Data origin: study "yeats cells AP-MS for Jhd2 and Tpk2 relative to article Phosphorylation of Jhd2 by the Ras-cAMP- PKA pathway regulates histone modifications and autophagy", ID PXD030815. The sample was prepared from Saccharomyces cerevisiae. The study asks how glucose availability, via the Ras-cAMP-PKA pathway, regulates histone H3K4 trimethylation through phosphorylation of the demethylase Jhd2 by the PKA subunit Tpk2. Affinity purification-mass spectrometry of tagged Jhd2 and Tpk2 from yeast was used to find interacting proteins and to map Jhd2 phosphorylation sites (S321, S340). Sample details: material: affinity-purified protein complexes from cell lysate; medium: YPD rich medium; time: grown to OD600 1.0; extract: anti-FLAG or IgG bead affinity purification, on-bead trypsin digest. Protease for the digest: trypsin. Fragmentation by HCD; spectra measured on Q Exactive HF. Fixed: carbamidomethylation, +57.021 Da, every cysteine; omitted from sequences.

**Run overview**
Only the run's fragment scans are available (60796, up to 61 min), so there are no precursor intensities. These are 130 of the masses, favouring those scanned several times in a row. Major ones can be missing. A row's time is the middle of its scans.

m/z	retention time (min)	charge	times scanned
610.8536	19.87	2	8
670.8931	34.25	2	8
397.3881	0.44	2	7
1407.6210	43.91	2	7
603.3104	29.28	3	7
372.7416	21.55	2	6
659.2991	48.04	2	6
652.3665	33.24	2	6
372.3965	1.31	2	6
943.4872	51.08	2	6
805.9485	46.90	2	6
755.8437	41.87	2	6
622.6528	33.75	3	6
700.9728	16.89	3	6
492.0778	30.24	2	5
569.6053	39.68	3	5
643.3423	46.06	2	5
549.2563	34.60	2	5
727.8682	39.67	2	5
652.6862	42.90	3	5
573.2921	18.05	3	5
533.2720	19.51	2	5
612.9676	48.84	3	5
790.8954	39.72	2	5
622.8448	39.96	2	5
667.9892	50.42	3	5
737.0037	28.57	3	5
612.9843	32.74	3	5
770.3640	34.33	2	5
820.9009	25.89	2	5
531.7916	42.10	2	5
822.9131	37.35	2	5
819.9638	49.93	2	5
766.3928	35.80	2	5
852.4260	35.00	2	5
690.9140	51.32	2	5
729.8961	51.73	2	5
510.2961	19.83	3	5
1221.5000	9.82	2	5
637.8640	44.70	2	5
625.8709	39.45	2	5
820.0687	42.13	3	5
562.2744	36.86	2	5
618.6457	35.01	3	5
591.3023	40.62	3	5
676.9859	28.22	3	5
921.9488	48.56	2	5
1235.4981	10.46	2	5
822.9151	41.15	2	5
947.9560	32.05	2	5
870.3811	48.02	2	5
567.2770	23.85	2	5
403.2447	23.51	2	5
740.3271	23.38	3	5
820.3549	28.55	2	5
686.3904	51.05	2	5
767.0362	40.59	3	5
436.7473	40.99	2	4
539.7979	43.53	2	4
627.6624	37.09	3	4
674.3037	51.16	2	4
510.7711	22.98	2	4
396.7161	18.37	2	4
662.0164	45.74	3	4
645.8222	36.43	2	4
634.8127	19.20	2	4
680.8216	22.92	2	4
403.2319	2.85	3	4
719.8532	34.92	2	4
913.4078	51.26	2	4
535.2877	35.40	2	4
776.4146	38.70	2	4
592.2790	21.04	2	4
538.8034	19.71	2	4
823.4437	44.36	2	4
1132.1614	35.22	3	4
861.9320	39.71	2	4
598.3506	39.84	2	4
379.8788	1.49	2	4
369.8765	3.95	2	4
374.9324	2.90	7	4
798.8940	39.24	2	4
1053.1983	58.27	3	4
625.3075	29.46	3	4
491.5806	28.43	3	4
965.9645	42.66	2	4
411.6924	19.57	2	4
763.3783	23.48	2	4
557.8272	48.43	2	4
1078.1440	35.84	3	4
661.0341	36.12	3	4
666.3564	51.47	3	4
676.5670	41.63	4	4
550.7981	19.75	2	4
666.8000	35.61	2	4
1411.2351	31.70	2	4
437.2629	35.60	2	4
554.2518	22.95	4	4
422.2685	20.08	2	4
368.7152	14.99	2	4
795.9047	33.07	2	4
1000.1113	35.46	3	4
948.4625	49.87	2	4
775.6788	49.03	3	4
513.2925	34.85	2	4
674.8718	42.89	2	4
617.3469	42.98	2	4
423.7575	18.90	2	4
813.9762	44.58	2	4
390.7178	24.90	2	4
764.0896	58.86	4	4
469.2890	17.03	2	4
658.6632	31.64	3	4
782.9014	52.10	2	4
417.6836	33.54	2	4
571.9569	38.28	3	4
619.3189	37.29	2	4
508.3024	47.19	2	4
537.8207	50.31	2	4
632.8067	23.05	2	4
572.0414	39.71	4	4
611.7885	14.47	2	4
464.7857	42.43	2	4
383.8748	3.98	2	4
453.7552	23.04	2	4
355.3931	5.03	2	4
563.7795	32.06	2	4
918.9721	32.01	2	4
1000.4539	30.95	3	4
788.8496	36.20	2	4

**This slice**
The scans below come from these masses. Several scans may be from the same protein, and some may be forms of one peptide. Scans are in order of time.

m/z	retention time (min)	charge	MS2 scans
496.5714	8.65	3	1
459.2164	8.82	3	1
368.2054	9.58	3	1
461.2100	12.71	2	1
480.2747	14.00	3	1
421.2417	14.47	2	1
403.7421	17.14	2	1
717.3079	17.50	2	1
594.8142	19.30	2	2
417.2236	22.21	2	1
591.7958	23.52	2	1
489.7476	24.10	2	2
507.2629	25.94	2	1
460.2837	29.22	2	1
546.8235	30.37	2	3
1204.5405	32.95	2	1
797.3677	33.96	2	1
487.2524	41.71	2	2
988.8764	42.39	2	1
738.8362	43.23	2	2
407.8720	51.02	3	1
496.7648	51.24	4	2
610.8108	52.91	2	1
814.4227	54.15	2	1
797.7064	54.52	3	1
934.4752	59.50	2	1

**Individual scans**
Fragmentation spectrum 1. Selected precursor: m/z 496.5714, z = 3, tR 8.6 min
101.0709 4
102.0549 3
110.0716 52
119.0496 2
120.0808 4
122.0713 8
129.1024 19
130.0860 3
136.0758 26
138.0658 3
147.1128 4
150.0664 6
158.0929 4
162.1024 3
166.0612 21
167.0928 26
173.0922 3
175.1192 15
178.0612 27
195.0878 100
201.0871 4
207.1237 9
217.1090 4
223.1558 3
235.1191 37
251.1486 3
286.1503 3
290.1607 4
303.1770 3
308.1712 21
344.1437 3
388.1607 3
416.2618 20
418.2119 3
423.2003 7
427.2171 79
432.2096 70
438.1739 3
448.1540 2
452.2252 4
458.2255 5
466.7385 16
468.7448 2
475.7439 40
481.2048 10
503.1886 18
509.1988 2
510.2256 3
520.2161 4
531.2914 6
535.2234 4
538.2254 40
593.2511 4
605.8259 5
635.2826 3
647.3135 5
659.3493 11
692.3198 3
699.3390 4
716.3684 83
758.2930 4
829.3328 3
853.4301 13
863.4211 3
Sequence: GHLDDPHGQDIQR
Conf.: almost certain
From: Aconitate hydratase, mitochondrial (ACO1, P19414)
Fragment annotation: 101.0709: imm Q; 110.0716: imm H; 158.0929: y1-NH3; 167.0928: a2; 175.1192: y1; 195.0878: b2; 207.1237: PH-CO internal; 223.1558: HL-CO internal; 235.1191: PH internal; 251.1486: HL internal; 286.1503: y2-NH3; 290.1607: b3-H2O; 303.1770: y2; 308.1712: b3; 344.1437: LDD internal; 416.2618: y3; 418.2119: y7-H2O++; 423.2003: b4; 427.2171: y7++; 438.1739: HGQD internal; 466.7385: y8-H2O++; 475.7439: y8++; 481.2048: HLDD internal; 520.2161: b5-H2O; 531.2914: y4; 535.2234: PHGQD internal; 538.2254: b5; 635.2826: b6; 647.3135: y11++; 659.3493: y5; 699.3390: y6-NH3; 716.3684: y6; 853.4301: y7

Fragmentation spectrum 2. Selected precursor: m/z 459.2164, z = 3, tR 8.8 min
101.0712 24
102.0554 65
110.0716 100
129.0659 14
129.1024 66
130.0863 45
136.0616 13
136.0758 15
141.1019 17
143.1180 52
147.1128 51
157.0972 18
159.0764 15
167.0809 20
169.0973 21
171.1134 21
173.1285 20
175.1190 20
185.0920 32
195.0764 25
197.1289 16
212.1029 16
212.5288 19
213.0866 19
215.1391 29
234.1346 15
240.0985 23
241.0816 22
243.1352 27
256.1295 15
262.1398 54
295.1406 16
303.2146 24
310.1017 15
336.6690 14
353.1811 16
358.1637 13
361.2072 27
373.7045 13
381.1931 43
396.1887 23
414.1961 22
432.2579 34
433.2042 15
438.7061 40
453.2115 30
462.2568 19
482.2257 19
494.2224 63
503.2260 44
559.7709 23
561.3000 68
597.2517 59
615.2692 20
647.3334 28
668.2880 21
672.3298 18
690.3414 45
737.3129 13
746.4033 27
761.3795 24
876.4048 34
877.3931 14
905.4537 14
Sequence: QELEDAEEERK
Conf.: almost certain
From: Transcription elongation factor SPT6 (SPT6, P23615)
Fragment annotation: 101.0712: a1; 102.0554: imm E; 129.1024: y1-H2O; 130.0863: y1-NH3; 147.1128: y1; 215.1391: EL-CO internal; 240.0985: b2-H2O; 241.0816: b2-NH3; 243.1352: EL internal; 303.2146: y2; 336.6690: y5-H2O++; 353.1811: b3-H2O; 358.1637: LED internal; 381.1931: y6++; 432.2579: y3; 438.7061: y7++; 453.2115: parent-H2O+++; 482.2257: b4-H2O; 494.2224: y8-H2O++; 503.2260: y8++; 559.7709: y9++; 561.3000: y4; 597.2517: b5-H2O; 615.2692: b5; 668.2880: b6-H2O; 672.3298: y5-H2O; 690.3414: y5; 761.3795: y6; 876.4048: y7

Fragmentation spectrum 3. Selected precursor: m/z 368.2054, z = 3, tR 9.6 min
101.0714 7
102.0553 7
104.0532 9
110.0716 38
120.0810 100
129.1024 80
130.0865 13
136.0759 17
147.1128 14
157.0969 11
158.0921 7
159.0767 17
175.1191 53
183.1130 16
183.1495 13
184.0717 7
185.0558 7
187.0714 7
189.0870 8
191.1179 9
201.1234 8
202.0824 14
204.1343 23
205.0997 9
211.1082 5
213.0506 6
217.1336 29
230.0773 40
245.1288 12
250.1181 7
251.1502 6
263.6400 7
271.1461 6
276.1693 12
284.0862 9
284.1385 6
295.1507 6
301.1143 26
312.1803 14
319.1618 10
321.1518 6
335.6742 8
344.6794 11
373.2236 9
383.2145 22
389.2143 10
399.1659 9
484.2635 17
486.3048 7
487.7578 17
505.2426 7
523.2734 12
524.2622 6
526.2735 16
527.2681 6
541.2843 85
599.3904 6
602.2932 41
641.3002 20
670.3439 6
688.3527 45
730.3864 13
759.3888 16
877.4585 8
Sequence: KPFKPWDGK
Conf.: almost certain
From: Aconitate hydratase, mitochondrial (ACO1, P19414)
Fragment annotation: 120.0810: imm F; 129.1024: y1-H2O; 130.0865: y1-NH3; 147.1128: y1; 204.1343: y2; 319.1618: y3; 373.2236: b3; 399.1659: PWD internal; 487.7578: y8++; 505.2426: y4; 602.2932: y5; 730.3864: y6; 877.4585: y7

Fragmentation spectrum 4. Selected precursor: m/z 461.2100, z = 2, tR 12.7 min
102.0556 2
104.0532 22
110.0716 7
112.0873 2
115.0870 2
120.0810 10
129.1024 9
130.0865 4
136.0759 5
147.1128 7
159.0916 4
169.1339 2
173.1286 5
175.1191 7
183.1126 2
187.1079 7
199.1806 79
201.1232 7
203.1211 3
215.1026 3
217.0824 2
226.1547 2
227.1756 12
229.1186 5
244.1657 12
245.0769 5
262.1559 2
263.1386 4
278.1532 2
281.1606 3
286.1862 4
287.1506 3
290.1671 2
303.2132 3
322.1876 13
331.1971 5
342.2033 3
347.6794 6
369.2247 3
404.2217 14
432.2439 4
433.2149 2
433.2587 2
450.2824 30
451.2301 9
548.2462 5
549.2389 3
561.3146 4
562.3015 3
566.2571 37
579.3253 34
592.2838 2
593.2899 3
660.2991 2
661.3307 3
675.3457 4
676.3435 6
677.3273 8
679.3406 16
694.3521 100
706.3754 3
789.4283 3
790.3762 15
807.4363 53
Sequence: MN[Deamidated]GWTSPK
Conf.: highly likely
From: Aconitate hydratase, mitochondrial (ACO1, P19414)
Fragment annotation: 104.0532: imm M; 129.1024: y1-H2O; 130.0865: y1-NH3; 147.1128: y1; 159.0916: imm W; 226.1547: y2-H2O; 244.1657: y2; 331.1971: y3; 432.2439: y4; 675.3457: y6; 790.3762: y7

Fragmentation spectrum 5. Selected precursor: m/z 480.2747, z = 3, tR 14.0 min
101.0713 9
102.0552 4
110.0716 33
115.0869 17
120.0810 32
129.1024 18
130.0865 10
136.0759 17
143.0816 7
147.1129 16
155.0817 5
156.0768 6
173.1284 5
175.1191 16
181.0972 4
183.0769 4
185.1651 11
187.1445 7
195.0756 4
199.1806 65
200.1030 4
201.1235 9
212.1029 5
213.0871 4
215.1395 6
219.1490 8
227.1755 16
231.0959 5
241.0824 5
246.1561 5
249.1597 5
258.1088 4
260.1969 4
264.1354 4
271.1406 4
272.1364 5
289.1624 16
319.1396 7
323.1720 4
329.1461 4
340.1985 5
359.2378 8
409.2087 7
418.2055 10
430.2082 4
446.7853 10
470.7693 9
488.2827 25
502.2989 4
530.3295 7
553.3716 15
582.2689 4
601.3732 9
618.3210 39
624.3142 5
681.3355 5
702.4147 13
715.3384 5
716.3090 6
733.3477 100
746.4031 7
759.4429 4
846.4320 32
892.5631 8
Sequence: AAQEFPNKPPLVK
Conf.: highly likely
From: Transcription elongation factor SPT6 (SPT6, P23615)
Fragment annotation: 101.0713: imm Q; 102.0552: imm E; 115.0869: a2; 120.0810: imm F; 129.1024: y1-H2O; 130.0865: y1-NH3; 143.0816: b2; 147.1129: y1; 271.1406: b3; 446.7853: y8++; 553.3716: y5; 892.5631: y8

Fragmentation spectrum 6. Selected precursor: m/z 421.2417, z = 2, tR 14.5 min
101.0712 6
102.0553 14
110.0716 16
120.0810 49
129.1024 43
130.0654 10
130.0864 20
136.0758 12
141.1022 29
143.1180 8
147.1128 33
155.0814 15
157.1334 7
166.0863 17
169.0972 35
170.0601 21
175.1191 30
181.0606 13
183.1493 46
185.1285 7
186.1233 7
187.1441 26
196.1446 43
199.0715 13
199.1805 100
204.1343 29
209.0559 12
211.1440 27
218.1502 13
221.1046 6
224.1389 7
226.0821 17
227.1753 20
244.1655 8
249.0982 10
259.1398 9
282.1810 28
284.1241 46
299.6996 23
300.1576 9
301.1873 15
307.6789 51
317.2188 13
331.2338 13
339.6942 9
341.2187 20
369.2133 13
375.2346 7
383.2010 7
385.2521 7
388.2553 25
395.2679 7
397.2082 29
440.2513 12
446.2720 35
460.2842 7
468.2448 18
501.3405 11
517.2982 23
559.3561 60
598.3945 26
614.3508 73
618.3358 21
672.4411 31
Sequence: ENPLALGK
Conf.: highly likely
From: Transcription elongation factor SPT6 (SPT6, P23615)
Fragment annotation: 102.0553: a1; 129.1024: y1-H2O; 130.0864: y1-NH3; 147.1128: y1; 186.1233: y2-H2O; 204.1343: y2; 226.0821: b2-H2O; 299.6996: y6++; 317.2188: y3; 388.2553: y4; 501.3405: y5; 598.3945: y6

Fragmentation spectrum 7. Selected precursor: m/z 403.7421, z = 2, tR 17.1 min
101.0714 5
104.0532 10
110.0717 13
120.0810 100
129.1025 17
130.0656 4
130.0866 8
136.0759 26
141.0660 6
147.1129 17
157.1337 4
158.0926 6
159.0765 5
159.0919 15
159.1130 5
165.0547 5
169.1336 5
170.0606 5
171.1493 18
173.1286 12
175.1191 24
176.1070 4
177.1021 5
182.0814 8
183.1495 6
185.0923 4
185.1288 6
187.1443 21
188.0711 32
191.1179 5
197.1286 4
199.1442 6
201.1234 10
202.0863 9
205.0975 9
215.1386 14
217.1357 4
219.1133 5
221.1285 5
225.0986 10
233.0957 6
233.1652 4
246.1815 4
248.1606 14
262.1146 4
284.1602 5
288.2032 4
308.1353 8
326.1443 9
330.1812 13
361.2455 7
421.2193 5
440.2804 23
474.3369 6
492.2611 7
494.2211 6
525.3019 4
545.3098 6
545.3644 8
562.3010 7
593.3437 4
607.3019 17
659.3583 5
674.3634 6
Sequence: GGFAIITK
Conf.: more likely than not
From: Aconitate hydratase, mitochondrial (ACO1, P19414), if the peptide is right
Fragment annotation: 120.0810: imm F; 129.1025: y1-H2O; 130.0866: y1-NH3; 147.1129: y1; 248.1606: y2; 262.1146: b3; 361.2455: y3; 474.3369: y4; 545.3644: y5

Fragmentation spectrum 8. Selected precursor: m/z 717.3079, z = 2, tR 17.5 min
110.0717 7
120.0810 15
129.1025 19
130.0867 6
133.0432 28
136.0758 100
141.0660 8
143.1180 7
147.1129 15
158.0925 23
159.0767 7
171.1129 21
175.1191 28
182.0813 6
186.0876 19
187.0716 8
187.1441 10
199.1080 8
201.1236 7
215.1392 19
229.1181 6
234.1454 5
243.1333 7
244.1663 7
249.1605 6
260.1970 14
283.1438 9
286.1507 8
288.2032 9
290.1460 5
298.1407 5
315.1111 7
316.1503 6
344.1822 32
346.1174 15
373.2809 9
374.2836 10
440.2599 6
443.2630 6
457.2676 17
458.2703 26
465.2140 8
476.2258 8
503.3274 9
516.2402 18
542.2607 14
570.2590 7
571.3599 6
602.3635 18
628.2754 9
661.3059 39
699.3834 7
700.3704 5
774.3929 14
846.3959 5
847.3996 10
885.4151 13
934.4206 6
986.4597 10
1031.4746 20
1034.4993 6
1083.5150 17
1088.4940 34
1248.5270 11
Sequence: NACGPCIGQWDR
Conf.: almost certain
From: Aconitate hydratase, mitochondrial (ACO1, P19414)
Fragment annotation: 133.0432: imm C(cam); 158.0925: a2; 175.1191: y1; 186.0876: b2; 290.1460: y2; 315.1111: CGP internal; 346.1174: b3; 476.2258: y3; 516.2402: y8++; 661.3059: y5; 774.3929: y6; 934.4206: y7; 1031.4746: y8; 1088.4940: y9; 1248.5270: y10

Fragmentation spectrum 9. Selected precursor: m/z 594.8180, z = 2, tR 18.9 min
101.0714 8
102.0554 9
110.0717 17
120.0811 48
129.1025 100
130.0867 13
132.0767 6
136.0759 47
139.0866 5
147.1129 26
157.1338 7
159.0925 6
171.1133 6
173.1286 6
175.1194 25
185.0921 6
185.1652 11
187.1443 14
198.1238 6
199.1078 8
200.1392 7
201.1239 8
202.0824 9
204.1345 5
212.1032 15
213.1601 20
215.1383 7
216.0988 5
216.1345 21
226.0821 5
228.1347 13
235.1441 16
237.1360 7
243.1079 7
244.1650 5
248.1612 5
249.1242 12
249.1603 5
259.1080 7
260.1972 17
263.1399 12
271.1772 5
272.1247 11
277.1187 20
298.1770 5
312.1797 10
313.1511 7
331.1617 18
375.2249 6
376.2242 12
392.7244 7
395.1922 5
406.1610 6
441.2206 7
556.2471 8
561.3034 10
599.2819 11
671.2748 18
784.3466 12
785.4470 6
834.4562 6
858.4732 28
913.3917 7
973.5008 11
Sequence: SKDPSIWDLK
Conf.: almost certain
From: Transcription elongation factor SPT6 (SPT6, P23615)
Fragment annotation: 129.1025: y1-H2O; 130.0867: y1-NH3; 147.1129: y1; 159.0925: imm W; 198.1238: b2-H2O; 199.1078: b2-NH3; 216.1345: b2; 249.1242: b5-H2O++; 260.1972: y2; 298.1770: PSI internal; 313.1511: b3-H2O; 331.1617: b3; 375.2249: y3; 561.3034: y4; 599.2819: PSIWD internal; 858.4732: y7; 973.5008: y8

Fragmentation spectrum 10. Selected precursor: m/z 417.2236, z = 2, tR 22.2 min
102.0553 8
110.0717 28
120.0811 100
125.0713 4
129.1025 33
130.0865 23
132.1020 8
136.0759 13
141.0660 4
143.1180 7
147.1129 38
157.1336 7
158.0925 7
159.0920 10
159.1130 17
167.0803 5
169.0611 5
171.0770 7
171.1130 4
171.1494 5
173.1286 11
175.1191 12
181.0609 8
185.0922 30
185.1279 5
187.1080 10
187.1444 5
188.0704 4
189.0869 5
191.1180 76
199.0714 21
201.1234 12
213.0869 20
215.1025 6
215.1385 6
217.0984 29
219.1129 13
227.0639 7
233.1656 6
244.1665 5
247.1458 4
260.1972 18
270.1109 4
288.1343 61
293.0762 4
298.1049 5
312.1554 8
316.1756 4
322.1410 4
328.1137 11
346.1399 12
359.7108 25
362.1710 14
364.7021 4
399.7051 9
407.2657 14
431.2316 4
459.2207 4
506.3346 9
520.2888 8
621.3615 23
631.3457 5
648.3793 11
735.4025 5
Sequence: DPDVFLK
Conf.: almost certain
From: Transcription elongation factor SPT6 (SPT6, P23615)
Fragment annotation: 120.0811: imm F; 129.1025: y1-H2O; 130.0865: y1-NH3; 147.1129: y1; 185.0922: a2; 213.0869: b2; 260.1972: y2; 312.1554: PDV internal; 328.1137: b3; 359.7108: y6++; 362.1710: DVF internal; 407.2657: y3; 459.2207: PDVF internal; 506.3346: y4; 621.3615: y5

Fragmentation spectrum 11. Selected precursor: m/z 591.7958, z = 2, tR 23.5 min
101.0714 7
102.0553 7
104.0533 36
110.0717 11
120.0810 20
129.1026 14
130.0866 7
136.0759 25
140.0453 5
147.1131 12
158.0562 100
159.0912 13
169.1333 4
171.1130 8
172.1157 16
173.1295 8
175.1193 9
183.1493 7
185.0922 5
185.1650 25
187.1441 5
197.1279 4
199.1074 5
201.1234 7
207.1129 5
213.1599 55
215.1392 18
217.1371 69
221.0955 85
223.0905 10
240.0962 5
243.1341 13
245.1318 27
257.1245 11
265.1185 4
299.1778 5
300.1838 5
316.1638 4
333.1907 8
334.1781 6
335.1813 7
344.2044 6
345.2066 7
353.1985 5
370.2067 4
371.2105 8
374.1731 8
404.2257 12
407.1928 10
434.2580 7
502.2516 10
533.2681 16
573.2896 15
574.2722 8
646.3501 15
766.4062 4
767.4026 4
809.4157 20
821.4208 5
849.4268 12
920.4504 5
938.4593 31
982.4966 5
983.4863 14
Sequence: MIEYLEATGR
Conf.: almost certain
From: Aconitate hydratase, mitochondrial (ACO1, P19414)
Fragment annotation: 102.0553: imm E; 104.0533: imm M; 136.0759: imm Y; 175.1193: y1; 217.1371: a2; 245.1318: b2; 316.1638: y3-NH3; 333.1907: y3; 374.1731: b3; 404.2257: y4; 533.2681: y5; 646.3501: y6; 809.4157: y7; 920.4504: y8-H2O; 938.4593: y8

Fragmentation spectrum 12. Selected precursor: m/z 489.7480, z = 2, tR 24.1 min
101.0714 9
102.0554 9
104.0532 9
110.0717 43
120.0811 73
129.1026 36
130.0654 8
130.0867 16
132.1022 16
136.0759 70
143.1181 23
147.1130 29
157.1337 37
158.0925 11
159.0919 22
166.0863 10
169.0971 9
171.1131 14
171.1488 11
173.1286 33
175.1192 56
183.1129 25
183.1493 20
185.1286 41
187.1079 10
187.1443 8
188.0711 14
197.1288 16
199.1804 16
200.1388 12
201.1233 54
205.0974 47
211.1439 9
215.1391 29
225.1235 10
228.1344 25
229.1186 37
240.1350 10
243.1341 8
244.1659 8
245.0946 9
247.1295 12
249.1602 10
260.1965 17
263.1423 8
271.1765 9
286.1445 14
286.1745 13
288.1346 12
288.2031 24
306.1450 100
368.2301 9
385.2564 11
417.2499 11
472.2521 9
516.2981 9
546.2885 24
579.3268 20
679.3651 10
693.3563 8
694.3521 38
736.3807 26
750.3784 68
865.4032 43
Sequence: LDGFEELR
Conf.: almost certain
From: Transcription elongation factor SPT6 (SPT6, P23615)
Fragment annotation: 102.0554: imm E; 120.0811: imm F; 158.0925: y1-NH3; 175.1192: y1; 201.1233: a2; 229.1186: b2; 271.1765: y2-NH3; 288.2031: y2; 417.2499: y3; 546.2885: y4; 693.3563: y5; 750.3784: y6; 865.4032: y7

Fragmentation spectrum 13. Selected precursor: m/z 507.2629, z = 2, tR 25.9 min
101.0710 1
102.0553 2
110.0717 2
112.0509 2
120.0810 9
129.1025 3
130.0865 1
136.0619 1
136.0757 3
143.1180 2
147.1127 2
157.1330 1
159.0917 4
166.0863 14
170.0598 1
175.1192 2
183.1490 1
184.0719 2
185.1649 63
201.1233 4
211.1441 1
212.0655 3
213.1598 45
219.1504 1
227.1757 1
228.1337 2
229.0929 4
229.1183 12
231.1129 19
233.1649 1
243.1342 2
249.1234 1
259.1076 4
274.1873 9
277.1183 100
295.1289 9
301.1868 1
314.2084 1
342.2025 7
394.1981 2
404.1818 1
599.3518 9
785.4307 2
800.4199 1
Sequence: NNWPLDVR
Conf.: about even
From: Aconitate hydratase, mitochondrial (ACO1, P19414), if the peptide is right
Fragment annotation: 159.0917: imm W; 175.1192: y1; 212.0655: b2-NH3; 229.0929: b2; 274.1873: y2; 599.3518: y5; 785.4307: y6

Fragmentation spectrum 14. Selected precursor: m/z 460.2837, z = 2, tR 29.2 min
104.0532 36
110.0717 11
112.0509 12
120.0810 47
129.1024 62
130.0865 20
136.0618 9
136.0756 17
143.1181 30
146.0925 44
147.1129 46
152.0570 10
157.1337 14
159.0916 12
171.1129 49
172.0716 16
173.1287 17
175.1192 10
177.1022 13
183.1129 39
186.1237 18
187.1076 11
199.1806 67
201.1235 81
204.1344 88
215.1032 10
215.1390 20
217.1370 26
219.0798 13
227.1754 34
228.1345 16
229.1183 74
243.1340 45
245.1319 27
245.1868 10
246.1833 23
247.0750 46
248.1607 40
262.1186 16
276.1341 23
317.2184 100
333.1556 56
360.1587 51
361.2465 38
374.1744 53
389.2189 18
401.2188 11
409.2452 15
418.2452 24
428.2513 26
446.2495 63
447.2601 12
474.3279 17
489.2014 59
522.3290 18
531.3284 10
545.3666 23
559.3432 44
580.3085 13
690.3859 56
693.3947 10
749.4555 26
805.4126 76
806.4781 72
Sequence: LGGFAIITK
Conf.: almost certain
From: Aconitate hydratase, mitochondrial (ACO1, P19414)
Fragment annotation: 120.0810: imm F; 129.1024: y1-H2O; 130.0865: y1-NH3; 143.1181: a2; 147.1129: y1; 171.1129: b2; 228.1345: b3; 248.1607: y2; 262.1186: GGF internal; 276.1341: GFA internal; 333.1556: GGFA internal; 361.2465: y3; 389.2189: GFAI internal; 474.3279: y4; 545.3666: y5; 749.4555: y7; 806.4781: y8

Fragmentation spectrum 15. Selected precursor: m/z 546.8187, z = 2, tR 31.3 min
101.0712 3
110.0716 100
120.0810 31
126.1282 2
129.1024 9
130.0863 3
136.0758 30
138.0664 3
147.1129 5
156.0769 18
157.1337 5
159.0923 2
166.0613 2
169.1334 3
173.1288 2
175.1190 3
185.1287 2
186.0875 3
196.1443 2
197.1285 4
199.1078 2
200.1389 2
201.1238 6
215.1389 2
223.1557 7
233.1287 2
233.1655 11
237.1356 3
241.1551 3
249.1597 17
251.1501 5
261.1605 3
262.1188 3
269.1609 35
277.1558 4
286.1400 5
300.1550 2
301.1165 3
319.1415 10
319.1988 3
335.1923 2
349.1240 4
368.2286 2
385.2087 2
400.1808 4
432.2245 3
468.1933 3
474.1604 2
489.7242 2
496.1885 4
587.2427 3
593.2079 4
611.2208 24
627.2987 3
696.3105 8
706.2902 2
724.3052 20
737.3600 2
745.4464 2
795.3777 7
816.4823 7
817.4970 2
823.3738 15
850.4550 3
Sequence: YLADVVLTAK
Conf.: about even
From: Transcription elongation factor SPT6 (SPT6, P23615), if the peptide is right
Fragment annotation: 129.1024: y1-H2O; 130.0863: y1-NH3; 136.0758: imm Y; 147.1129: y1; 200.1389: y2-H2O; 201.1238: y2-NH3; 249.1597: a2; 277.1558: b2; 319.1988: y3; 745.4464: y7; 816.4823: y8

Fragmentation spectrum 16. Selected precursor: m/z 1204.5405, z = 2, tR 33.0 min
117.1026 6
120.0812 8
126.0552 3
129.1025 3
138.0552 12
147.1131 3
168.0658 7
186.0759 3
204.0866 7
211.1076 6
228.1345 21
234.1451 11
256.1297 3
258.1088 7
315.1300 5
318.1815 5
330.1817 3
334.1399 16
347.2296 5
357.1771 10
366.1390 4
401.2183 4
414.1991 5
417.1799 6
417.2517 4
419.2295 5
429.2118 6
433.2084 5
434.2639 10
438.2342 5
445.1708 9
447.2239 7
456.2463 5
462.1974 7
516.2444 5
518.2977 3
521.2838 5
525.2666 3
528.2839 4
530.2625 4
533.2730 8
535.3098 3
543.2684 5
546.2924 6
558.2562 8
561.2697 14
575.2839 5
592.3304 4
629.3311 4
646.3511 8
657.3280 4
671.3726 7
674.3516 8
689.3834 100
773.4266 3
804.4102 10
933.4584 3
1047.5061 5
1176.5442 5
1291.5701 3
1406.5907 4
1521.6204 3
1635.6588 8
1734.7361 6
Sequence: VQEGFIVNDDDENEDPGTSISK
Conf.: almost certain
From: Transcription elongation factor SPT6 (SPT6, P23615)
Fragment annotation: 120.0812: imm F; 129.1025: y1-H2O; 147.1131: y1; 211.1076: b2-NH3; 228.1345: b2; 234.1451: y2; 256.1297: PGT internal; 258.1088: QE internal; 315.1300: QEG internal; 318.1815: GFI internal; 334.1399: EGF internal; 347.2296: y3; 357.1771: b3; 414.1991: b4; 417.2517: GFIV internal; 434.2639: y4; 447.2239: EGFI internal; 456.2463: PGTSI internal; 462.1974: QEGF internal; 533.2730: a5; 535.3098: y5; 561.2697: b5; 592.3304: y6; 657.3280: b6-NH3; 671.3726: y7-H2O; 674.3516: b6; 689.3834: y7; 773.4266: b7; 804.4102: y8; 933.4584: y9; 1047.5061: y10; 1176.5442: y11; 1291.5701: y12; 1406.5907: y13; 1521.6204: y14; 1635.6588: y15; 1734.7361: y16

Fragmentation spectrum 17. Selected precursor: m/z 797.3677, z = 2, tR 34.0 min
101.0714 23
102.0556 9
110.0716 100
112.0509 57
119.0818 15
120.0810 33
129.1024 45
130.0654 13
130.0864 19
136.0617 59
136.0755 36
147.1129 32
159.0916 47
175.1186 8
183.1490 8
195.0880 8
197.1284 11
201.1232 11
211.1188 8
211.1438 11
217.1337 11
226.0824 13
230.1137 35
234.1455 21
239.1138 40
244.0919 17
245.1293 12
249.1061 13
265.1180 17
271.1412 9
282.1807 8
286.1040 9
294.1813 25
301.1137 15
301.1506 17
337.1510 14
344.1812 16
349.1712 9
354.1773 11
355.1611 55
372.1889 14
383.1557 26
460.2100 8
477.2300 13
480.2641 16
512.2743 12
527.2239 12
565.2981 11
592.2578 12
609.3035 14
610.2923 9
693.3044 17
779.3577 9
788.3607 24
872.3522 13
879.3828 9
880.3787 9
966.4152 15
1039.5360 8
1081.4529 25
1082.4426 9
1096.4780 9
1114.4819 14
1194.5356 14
Sequence: HTFNDEQIEWFK
Conf.: almost certain
From: Aconitate hydratase, mitochondrial (ACO1, P19414)
Fragment annotation: 101.0714: imm Q; 102.0556: imm E; 110.0716: imm H; 120.0810: imm F; 129.1024: y1-H2O; 130.0864: y1-NH3; 147.1129: y1; 159.0916: imm W; 211.1188: a2; 239.1138: b2; 294.1813: y2; 480.2641: y3; 609.3035: y4; 788.3607: parent-H2O++; 872.3522: b7; 1096.4780: b9-H2O; 1114.4819: b9

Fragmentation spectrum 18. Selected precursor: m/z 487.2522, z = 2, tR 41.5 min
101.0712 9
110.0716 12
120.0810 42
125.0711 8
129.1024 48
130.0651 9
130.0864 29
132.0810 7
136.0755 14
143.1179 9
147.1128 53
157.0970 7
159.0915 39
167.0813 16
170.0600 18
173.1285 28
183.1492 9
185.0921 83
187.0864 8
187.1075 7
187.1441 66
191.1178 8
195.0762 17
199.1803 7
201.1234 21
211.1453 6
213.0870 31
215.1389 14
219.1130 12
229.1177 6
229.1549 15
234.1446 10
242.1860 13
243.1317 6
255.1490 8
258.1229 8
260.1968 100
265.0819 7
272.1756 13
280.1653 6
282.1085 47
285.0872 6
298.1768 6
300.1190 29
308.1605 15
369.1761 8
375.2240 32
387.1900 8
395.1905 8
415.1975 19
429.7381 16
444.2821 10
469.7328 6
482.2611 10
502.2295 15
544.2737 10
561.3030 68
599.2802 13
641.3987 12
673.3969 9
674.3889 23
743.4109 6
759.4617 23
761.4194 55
Compared with scan 9, this peptide measures about 215.13 Da lighter. Shared peaks include scan 9's y1, y2, y3 and y4.
Sequence: DPSIWDLK
Conf.: almost certain
From: Transcription elongation factor SPT6 (SPT6, P23615)
Fragment annotation: 129.1024: y1-H2O; 130.0864: y1-NH3; 147.1128: y1; 159.0915: imm W; 173.1285: SI-CO internal; 185.0921: a2; 195.0762: b2-H2O; 201.1234: SI internal; 213.0870: b2; 229.1177: DL internal; 242.1860: y2-H2O; 260.1968: y2; 280.1653: PSI-H2O internal; 282.1085: b3-H2O; 298.1768: PSI internal; 300.1190: b3; 375.2240: y3; 395.1905: b4-H2O; 415.1975: IWD internal; 429.7381: y7++; 502.2295: SIWD internal; 544.2737: y4-NH3; 561.3030: y4; 599.2802: b5; 674.3889: y5; 743.4109: y6-H2O; 761.4194: y6

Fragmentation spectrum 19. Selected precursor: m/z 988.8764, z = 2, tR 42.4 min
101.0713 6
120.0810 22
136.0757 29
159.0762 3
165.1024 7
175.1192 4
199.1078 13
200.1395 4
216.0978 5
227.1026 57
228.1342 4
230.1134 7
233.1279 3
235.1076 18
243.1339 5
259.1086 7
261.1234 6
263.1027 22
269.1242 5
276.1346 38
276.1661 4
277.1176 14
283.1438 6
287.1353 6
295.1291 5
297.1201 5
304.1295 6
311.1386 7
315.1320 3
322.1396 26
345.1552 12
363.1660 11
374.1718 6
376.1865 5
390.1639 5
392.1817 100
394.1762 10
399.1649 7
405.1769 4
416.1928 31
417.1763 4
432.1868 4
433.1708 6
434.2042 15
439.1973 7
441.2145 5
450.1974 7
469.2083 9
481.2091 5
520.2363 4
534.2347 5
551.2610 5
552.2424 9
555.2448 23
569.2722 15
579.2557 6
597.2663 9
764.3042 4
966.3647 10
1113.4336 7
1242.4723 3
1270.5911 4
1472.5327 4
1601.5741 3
Sequence: DFIEDDEFSDEDDETR
Conf.: almost certain
From: Transcription elongation factor SPT6 (SPT6, P23615)
Fragment annotation: 120.0810: imm F; 175.1192: y1; 235.1076: a2; 263.1027: b2; 276.1661: y2; 376.1865: b3; 520.2363: y4; 764.3042: y6; 966.3647: y8; 1113.4336: y9; 1242.4723: y10; 1472.5327: y12; 1601.5741: y13

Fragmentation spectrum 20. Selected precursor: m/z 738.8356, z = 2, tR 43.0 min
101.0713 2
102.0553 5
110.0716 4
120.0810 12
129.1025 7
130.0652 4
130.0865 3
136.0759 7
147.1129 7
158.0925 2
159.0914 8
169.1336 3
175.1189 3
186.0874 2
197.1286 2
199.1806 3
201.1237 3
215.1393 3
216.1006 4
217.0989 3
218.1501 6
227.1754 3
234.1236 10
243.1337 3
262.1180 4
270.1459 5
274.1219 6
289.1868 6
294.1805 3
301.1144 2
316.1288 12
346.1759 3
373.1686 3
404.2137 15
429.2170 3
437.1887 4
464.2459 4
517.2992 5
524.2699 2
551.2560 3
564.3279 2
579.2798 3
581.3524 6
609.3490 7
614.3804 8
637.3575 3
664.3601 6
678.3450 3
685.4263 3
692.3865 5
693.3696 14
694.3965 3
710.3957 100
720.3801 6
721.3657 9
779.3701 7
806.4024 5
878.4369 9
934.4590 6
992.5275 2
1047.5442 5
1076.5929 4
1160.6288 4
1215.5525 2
Sequence: NFDANYDLTEFK
Conf.: highly likely
From: Transcription elongation factor SPT6 (SPT6, P23615)
Fragment annotation: 102.0553: imm E; 120.0810: imm F; 129.1025: y1-H2O; 130.0865: y1-NH3; 136.0759: imm Y; 147.1129: y1; 234.1236: a2; 262.1180: b2; 294.1805: y2; 524.2699: y4; 637.3575: y5; 1215.5525: y10
Looks chimeric with: WELLQQVDTSTR (2+, m/z 738.38): 175.1189: y1; 316.1288: b2; 464.2459: y4; 678.3450: y6; 806.4024: y7; 934.4590: y8; 1047.5442: y9; 1160.6288: y10

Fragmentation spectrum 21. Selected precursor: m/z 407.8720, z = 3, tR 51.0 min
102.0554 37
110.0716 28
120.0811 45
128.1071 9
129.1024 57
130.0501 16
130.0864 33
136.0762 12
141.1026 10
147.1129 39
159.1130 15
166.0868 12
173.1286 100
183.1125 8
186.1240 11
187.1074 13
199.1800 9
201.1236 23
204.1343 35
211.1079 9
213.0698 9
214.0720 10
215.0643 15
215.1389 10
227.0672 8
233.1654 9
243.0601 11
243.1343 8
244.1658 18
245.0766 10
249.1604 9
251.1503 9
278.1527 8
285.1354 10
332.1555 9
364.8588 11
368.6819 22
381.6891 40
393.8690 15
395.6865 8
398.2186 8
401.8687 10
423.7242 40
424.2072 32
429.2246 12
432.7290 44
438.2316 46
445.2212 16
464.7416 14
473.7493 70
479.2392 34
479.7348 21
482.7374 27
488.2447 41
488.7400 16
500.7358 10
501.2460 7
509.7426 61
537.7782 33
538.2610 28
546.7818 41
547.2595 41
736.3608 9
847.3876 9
Sequence: none found

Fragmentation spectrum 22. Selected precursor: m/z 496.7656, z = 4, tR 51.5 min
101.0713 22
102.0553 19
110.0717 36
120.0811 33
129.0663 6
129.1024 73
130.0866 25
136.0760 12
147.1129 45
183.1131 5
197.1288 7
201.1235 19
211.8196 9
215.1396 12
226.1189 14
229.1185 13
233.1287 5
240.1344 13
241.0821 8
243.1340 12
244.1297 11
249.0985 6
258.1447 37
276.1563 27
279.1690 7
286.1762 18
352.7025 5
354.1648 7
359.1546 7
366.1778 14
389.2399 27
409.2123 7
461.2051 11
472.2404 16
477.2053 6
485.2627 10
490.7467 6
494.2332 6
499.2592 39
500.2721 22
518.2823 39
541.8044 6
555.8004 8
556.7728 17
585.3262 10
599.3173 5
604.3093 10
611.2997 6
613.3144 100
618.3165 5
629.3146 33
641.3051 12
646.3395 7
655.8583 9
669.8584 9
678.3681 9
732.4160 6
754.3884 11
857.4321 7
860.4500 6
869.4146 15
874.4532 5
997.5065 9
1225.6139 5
Sequence: LDKDLFQHIDIQELEK
Conf.: almost certain
From: Transcription elongation factor SPT6 (SPT6, P23615)
Fragment annotation: 101.0713: imm Q; 102.0553: imm E; 110.0717: imm H; 120.0811: imm F; 129.1024: y1-H2O; 130.0866: y1-NH3; 147.1129: y1; 201.1235: a2; 215.1396: EL-CO internal; 229.1185: b2; 243.1340: EL internal; 244.1297: DK internal; 258.1447: y2-H2O; 276.1563: y2; 359.1546: DKD internal; 366.1778: HID internal; 389.2399: y3; 409.2123: b10+++; 472.2404: b4; 485.2627: y8-H2O++; 490.7467: b8-NH3++; 494.2332: QHID internal; 499.2592: b8++; 500.2721: y4-H2O; 518.2823: y4; 555.8004: b9++; 585.3262: b5; 604.3093: b10-H2O++; 613.3144: b10++; 618.3165: y10-NH3++; 629.3146: y5-NH3; 646.3395: y5; 669.8584: b11++; 857.4321: y7-NH3; 860.4500: b7; 874.4532: y7; 997.5065: b8; 1225.6139: b10

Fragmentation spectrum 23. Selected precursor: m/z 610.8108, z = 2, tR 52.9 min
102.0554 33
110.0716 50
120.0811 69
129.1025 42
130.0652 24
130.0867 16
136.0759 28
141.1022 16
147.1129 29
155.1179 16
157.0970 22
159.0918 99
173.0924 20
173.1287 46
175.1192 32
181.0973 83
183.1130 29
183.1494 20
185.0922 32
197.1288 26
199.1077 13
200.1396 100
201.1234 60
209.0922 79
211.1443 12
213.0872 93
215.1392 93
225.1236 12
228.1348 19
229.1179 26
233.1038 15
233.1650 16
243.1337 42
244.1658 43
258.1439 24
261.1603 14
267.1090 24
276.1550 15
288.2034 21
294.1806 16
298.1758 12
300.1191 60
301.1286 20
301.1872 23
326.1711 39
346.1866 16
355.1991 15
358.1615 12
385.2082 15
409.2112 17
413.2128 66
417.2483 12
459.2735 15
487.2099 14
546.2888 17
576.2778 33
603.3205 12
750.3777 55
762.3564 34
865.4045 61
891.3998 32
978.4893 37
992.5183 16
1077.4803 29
Relative to scan 12, the neutral mass is about 242.13 Da heavier. Shared peaks include that scan's y1, y2, y3, y4, y6 and y7.
Sequence: ELLDGFEELR
Conf.: almost certain
From: Transcription elongation factor SPT6 (SPT6, P23615)
Fragment annotation: 102.0554: a1; 120.0811: imm F; 175.1192: y1; 215.1392: a2; 225.1236: b2-H2O; 243.1337: b2; 288.2034: y2; 417.2483: y3; 546.2888: y4; 750.3777: y6; 865.4045: y7; 978.4893: y8

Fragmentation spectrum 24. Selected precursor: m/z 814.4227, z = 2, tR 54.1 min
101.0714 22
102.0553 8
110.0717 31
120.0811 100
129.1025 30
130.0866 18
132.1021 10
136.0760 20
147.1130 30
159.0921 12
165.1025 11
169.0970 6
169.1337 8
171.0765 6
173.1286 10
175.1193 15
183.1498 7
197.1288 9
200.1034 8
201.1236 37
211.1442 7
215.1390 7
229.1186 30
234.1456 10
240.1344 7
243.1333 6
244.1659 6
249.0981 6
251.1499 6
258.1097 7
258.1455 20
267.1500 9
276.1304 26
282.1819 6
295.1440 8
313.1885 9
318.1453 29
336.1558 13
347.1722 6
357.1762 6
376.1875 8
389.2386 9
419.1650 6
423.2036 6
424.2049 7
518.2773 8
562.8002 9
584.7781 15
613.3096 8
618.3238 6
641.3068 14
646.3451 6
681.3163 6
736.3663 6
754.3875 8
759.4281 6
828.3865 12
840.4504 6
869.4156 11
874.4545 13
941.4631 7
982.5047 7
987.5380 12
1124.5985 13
Against scan 22, the neutral mass is about 356.20 Da lighter. Recurring here: that scan's y1, y3, y4, y5 and y7. Shifted by that mass: that scan's b5 to 229.1186 (b2 here), b8 to 641.3068 (b5 here), b10 to 869.4156 (b7 here).
Sequence: DLFQHIDIQELEK
Conf.: almost certain
From: Transcription elongation factor SPT6 (SPT6, P23615)
Fragment annotation: 101.0714: imm Q; 102.0553: imm E; 110.0717: imm H; 120.0811: imm F; 129.1025: y1-H2O; 130.0866: y1-NH3; 147.1130: y1; 201.1236: a2; 215.1390: EL-CO internal; 229.1186: b2; 243.1333: EL internal; 251.1499: HI internal; 258.1097: QE internal; 258.1455: y2-H2O; 357.1762: DIQ internal; 376.1875: b3; 389.2386: y3; 518.2773: y4; 562.8002: y9++; 613.3096: a5; 618.3238: y10-NH3++; 641.3068: b5; 646.3451: y5; 754.3875: b6; 759.4281: y6; 869.4156: b7; 874.4545: y7; 982.5047: b8; 987.5380: y8; 1124.5985: y9

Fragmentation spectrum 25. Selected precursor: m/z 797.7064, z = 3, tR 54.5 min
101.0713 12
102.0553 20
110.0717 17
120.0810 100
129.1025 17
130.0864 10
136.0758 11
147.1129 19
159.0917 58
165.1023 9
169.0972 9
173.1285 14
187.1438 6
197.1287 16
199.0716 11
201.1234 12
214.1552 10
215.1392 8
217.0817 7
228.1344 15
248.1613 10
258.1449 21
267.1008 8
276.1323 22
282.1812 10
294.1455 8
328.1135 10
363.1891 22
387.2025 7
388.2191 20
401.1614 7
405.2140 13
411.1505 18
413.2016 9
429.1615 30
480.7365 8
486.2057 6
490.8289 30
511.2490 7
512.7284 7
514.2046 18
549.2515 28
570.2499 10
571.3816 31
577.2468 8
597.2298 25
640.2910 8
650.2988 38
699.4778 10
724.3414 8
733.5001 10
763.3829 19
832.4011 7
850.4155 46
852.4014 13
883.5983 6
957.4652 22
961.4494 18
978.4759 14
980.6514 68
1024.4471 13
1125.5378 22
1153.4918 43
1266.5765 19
Sequence: NDFHPLQGDEIFQSLTGESEK
Conf.: almost certain
From: Transcription elongation factor SPT6 (SPT6, P23615)
Fragment annotation: 101.0713: imm Q; 102.0553: imm E; 110.0717: imm H; 120.0810: imm F; 129.1025: y1-H2O; 130.0864: y1-NH3; 147.1129: y1; 173.1285: SL-CO internal; 187.1438: LT-CO internal; 197.1287: LT-H2O internal; 199.0716: ES-H2O internal; 201.1234: SL internal; 215.1392: LT internal; 217.0817: ES internal; 258.1449: y2-H2O; 276.1323: FQ internal; 363.1891: y3; 480.7365: y9-H2O++; 511.2490: PLQGD internal; 512.7284: b9++; 514.2046: b4; 549.2515: y5; 577.2468: b10++; 640.2910: PLQGDE internal; 650.2988: y6; 724.3414: b6; 763.3829: y7; 832.4011: y8-H2O; 850.4155: y8; 852.4014: b7; 961.4494: y9-NH3; 978.4759: y9; 1024.4471: b9; 1125.5378: y10; 1153.4918: b10; 1266.5765: b11

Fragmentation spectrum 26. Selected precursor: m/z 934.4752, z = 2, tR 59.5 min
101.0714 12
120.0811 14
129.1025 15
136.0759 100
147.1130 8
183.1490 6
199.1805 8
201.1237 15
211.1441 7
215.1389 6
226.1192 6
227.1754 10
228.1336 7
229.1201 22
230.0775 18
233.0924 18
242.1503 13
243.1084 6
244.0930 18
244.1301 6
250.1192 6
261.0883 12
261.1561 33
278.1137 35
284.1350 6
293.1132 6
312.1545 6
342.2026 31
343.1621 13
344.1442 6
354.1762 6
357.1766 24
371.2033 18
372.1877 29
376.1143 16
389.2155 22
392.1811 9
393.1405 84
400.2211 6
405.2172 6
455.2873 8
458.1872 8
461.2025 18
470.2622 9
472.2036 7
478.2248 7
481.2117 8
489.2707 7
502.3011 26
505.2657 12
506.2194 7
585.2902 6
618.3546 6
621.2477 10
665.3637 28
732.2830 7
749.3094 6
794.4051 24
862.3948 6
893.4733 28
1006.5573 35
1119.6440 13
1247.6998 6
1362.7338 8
Sequence: YNDLDQIIVEYLQNK
Conf.: almost certain
From: Transcription elongation factor SPT6 (SPT6, P23615)
Fragment annotation: 101.0714: imm Q; 129.1025: y1-H2O; 136.0759: imm Y; 147.1130: y1; 199.1805: II-CO internal; 201.1237: DL-CO internal; 227.1754: II internal; 229.1201: DL internal; 230.0775: ND internal; 242.1503: QI internal; 243.1084: QN internal; 244.0930: DQ internal; 244.1301: y2-NH3; 250.1192: a2; 261.0883: b2-NH3; 261.1561: y2; 278.1137: b2; 293.1132: EY internal; 342.2026: IVE internal; 343.1621: NDL internal; 344.1442: DLD internal; 357.1766: LDQ internal; 371.2033: y3-H2O; 372.1877: y3-NH3; 376.1143: b3-NH3; 389.2155: y3; 392.1811: VEY internal; 393.1405: b3; 455.2873: IIVE internal; 458.1872: NDLD internal; 470.2622: LDQI internal; 472.2036: DLDQ internal; 502.3011: y4; 505.2657: IVEY internal; 506.2194: b4; 621.2477: b5; 665.3637: y5; 732.2830: b6-NH3; 749.3094: b6; 794.4051: y6; 862.3948: b7; 893.4733: y7; 1006.5573: y8; 1119.6440: y9; 1247.6998: y10; 1362.7338: y11

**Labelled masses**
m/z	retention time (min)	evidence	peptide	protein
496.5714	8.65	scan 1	GHLDDPHGQDIQR	ACO1
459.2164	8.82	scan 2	QELEDAEEERK	SPT6
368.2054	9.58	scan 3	KPFKPWDGK	ACO1
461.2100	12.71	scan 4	MN[Deamidated]GWTSPK	ACO1
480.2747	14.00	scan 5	AAQEFPNKPPLVK	SPT6
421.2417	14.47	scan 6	ENPLALGK	SPT6
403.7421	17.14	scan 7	GGFAIITK (uncertain)	ACO1, if the peptide is right
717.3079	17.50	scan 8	NACGPCIGQWDR	ACO1
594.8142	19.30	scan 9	SKDPSIWDLK	SPT6
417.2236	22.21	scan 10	DPDVFLK	SPT6
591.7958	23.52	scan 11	MIEYLEATGR	ACO1
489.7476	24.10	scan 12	LDGFEELR	SPT6
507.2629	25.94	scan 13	NNWPLDVR (uncertain)	ACO1, if the peptide is right
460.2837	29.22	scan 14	LGGFAIITK	ACO1
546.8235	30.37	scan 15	YLADVVLTAK (uncertain)	SPT6, if the peptide is right
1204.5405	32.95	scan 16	VQEGFIVNDDDENEDPGTSISK	SPT6
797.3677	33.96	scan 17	HTFNDEQIEWFK	ACO1
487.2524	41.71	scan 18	DPSIWDLK	SPT6
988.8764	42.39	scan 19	DFIEDDEFSDEDDETR	SPT6
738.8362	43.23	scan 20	NFDANYDLTEFK	SPT6
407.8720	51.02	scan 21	unlabelled	-
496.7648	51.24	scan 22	LDKDLFQHIDIQELEK	SPT6
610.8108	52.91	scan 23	ELLDGFEELR	SPT6
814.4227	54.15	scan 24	DLFQHIDIQELEK	SPT6
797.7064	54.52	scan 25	NDFHPLQGDEIFQSLTGESEK	SPT6
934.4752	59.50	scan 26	YNDLDQIIVEYLQNK	SPT6

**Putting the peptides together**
- Scans 1, 3, 4, 8, 11, 14 and 17: 7 peptides of Aconitate hydratase, mitochondrial (ACO1, P19414). These scans cover residues 68-80, 234-241, 299-308, 443-454, 566-574, 678-686 and 753-764 of its 778 residues. Scans 7 and 13 may belong here too.
- Scans 2, 5, 6, 9, 10, 12, 16, 18, 19, 20, 22, 23, 24, 25 and 26: 15 peptides of Transcription elongation factor SPT6 (SPT6, P23615). These scans cover residues 56-77, 198-213, 360-371, 637-643, 863-875, 1100-1130, 1219-1239, 1297-1320 and 1329-1343 of its 1451 residues. Scan 15 may belong here too.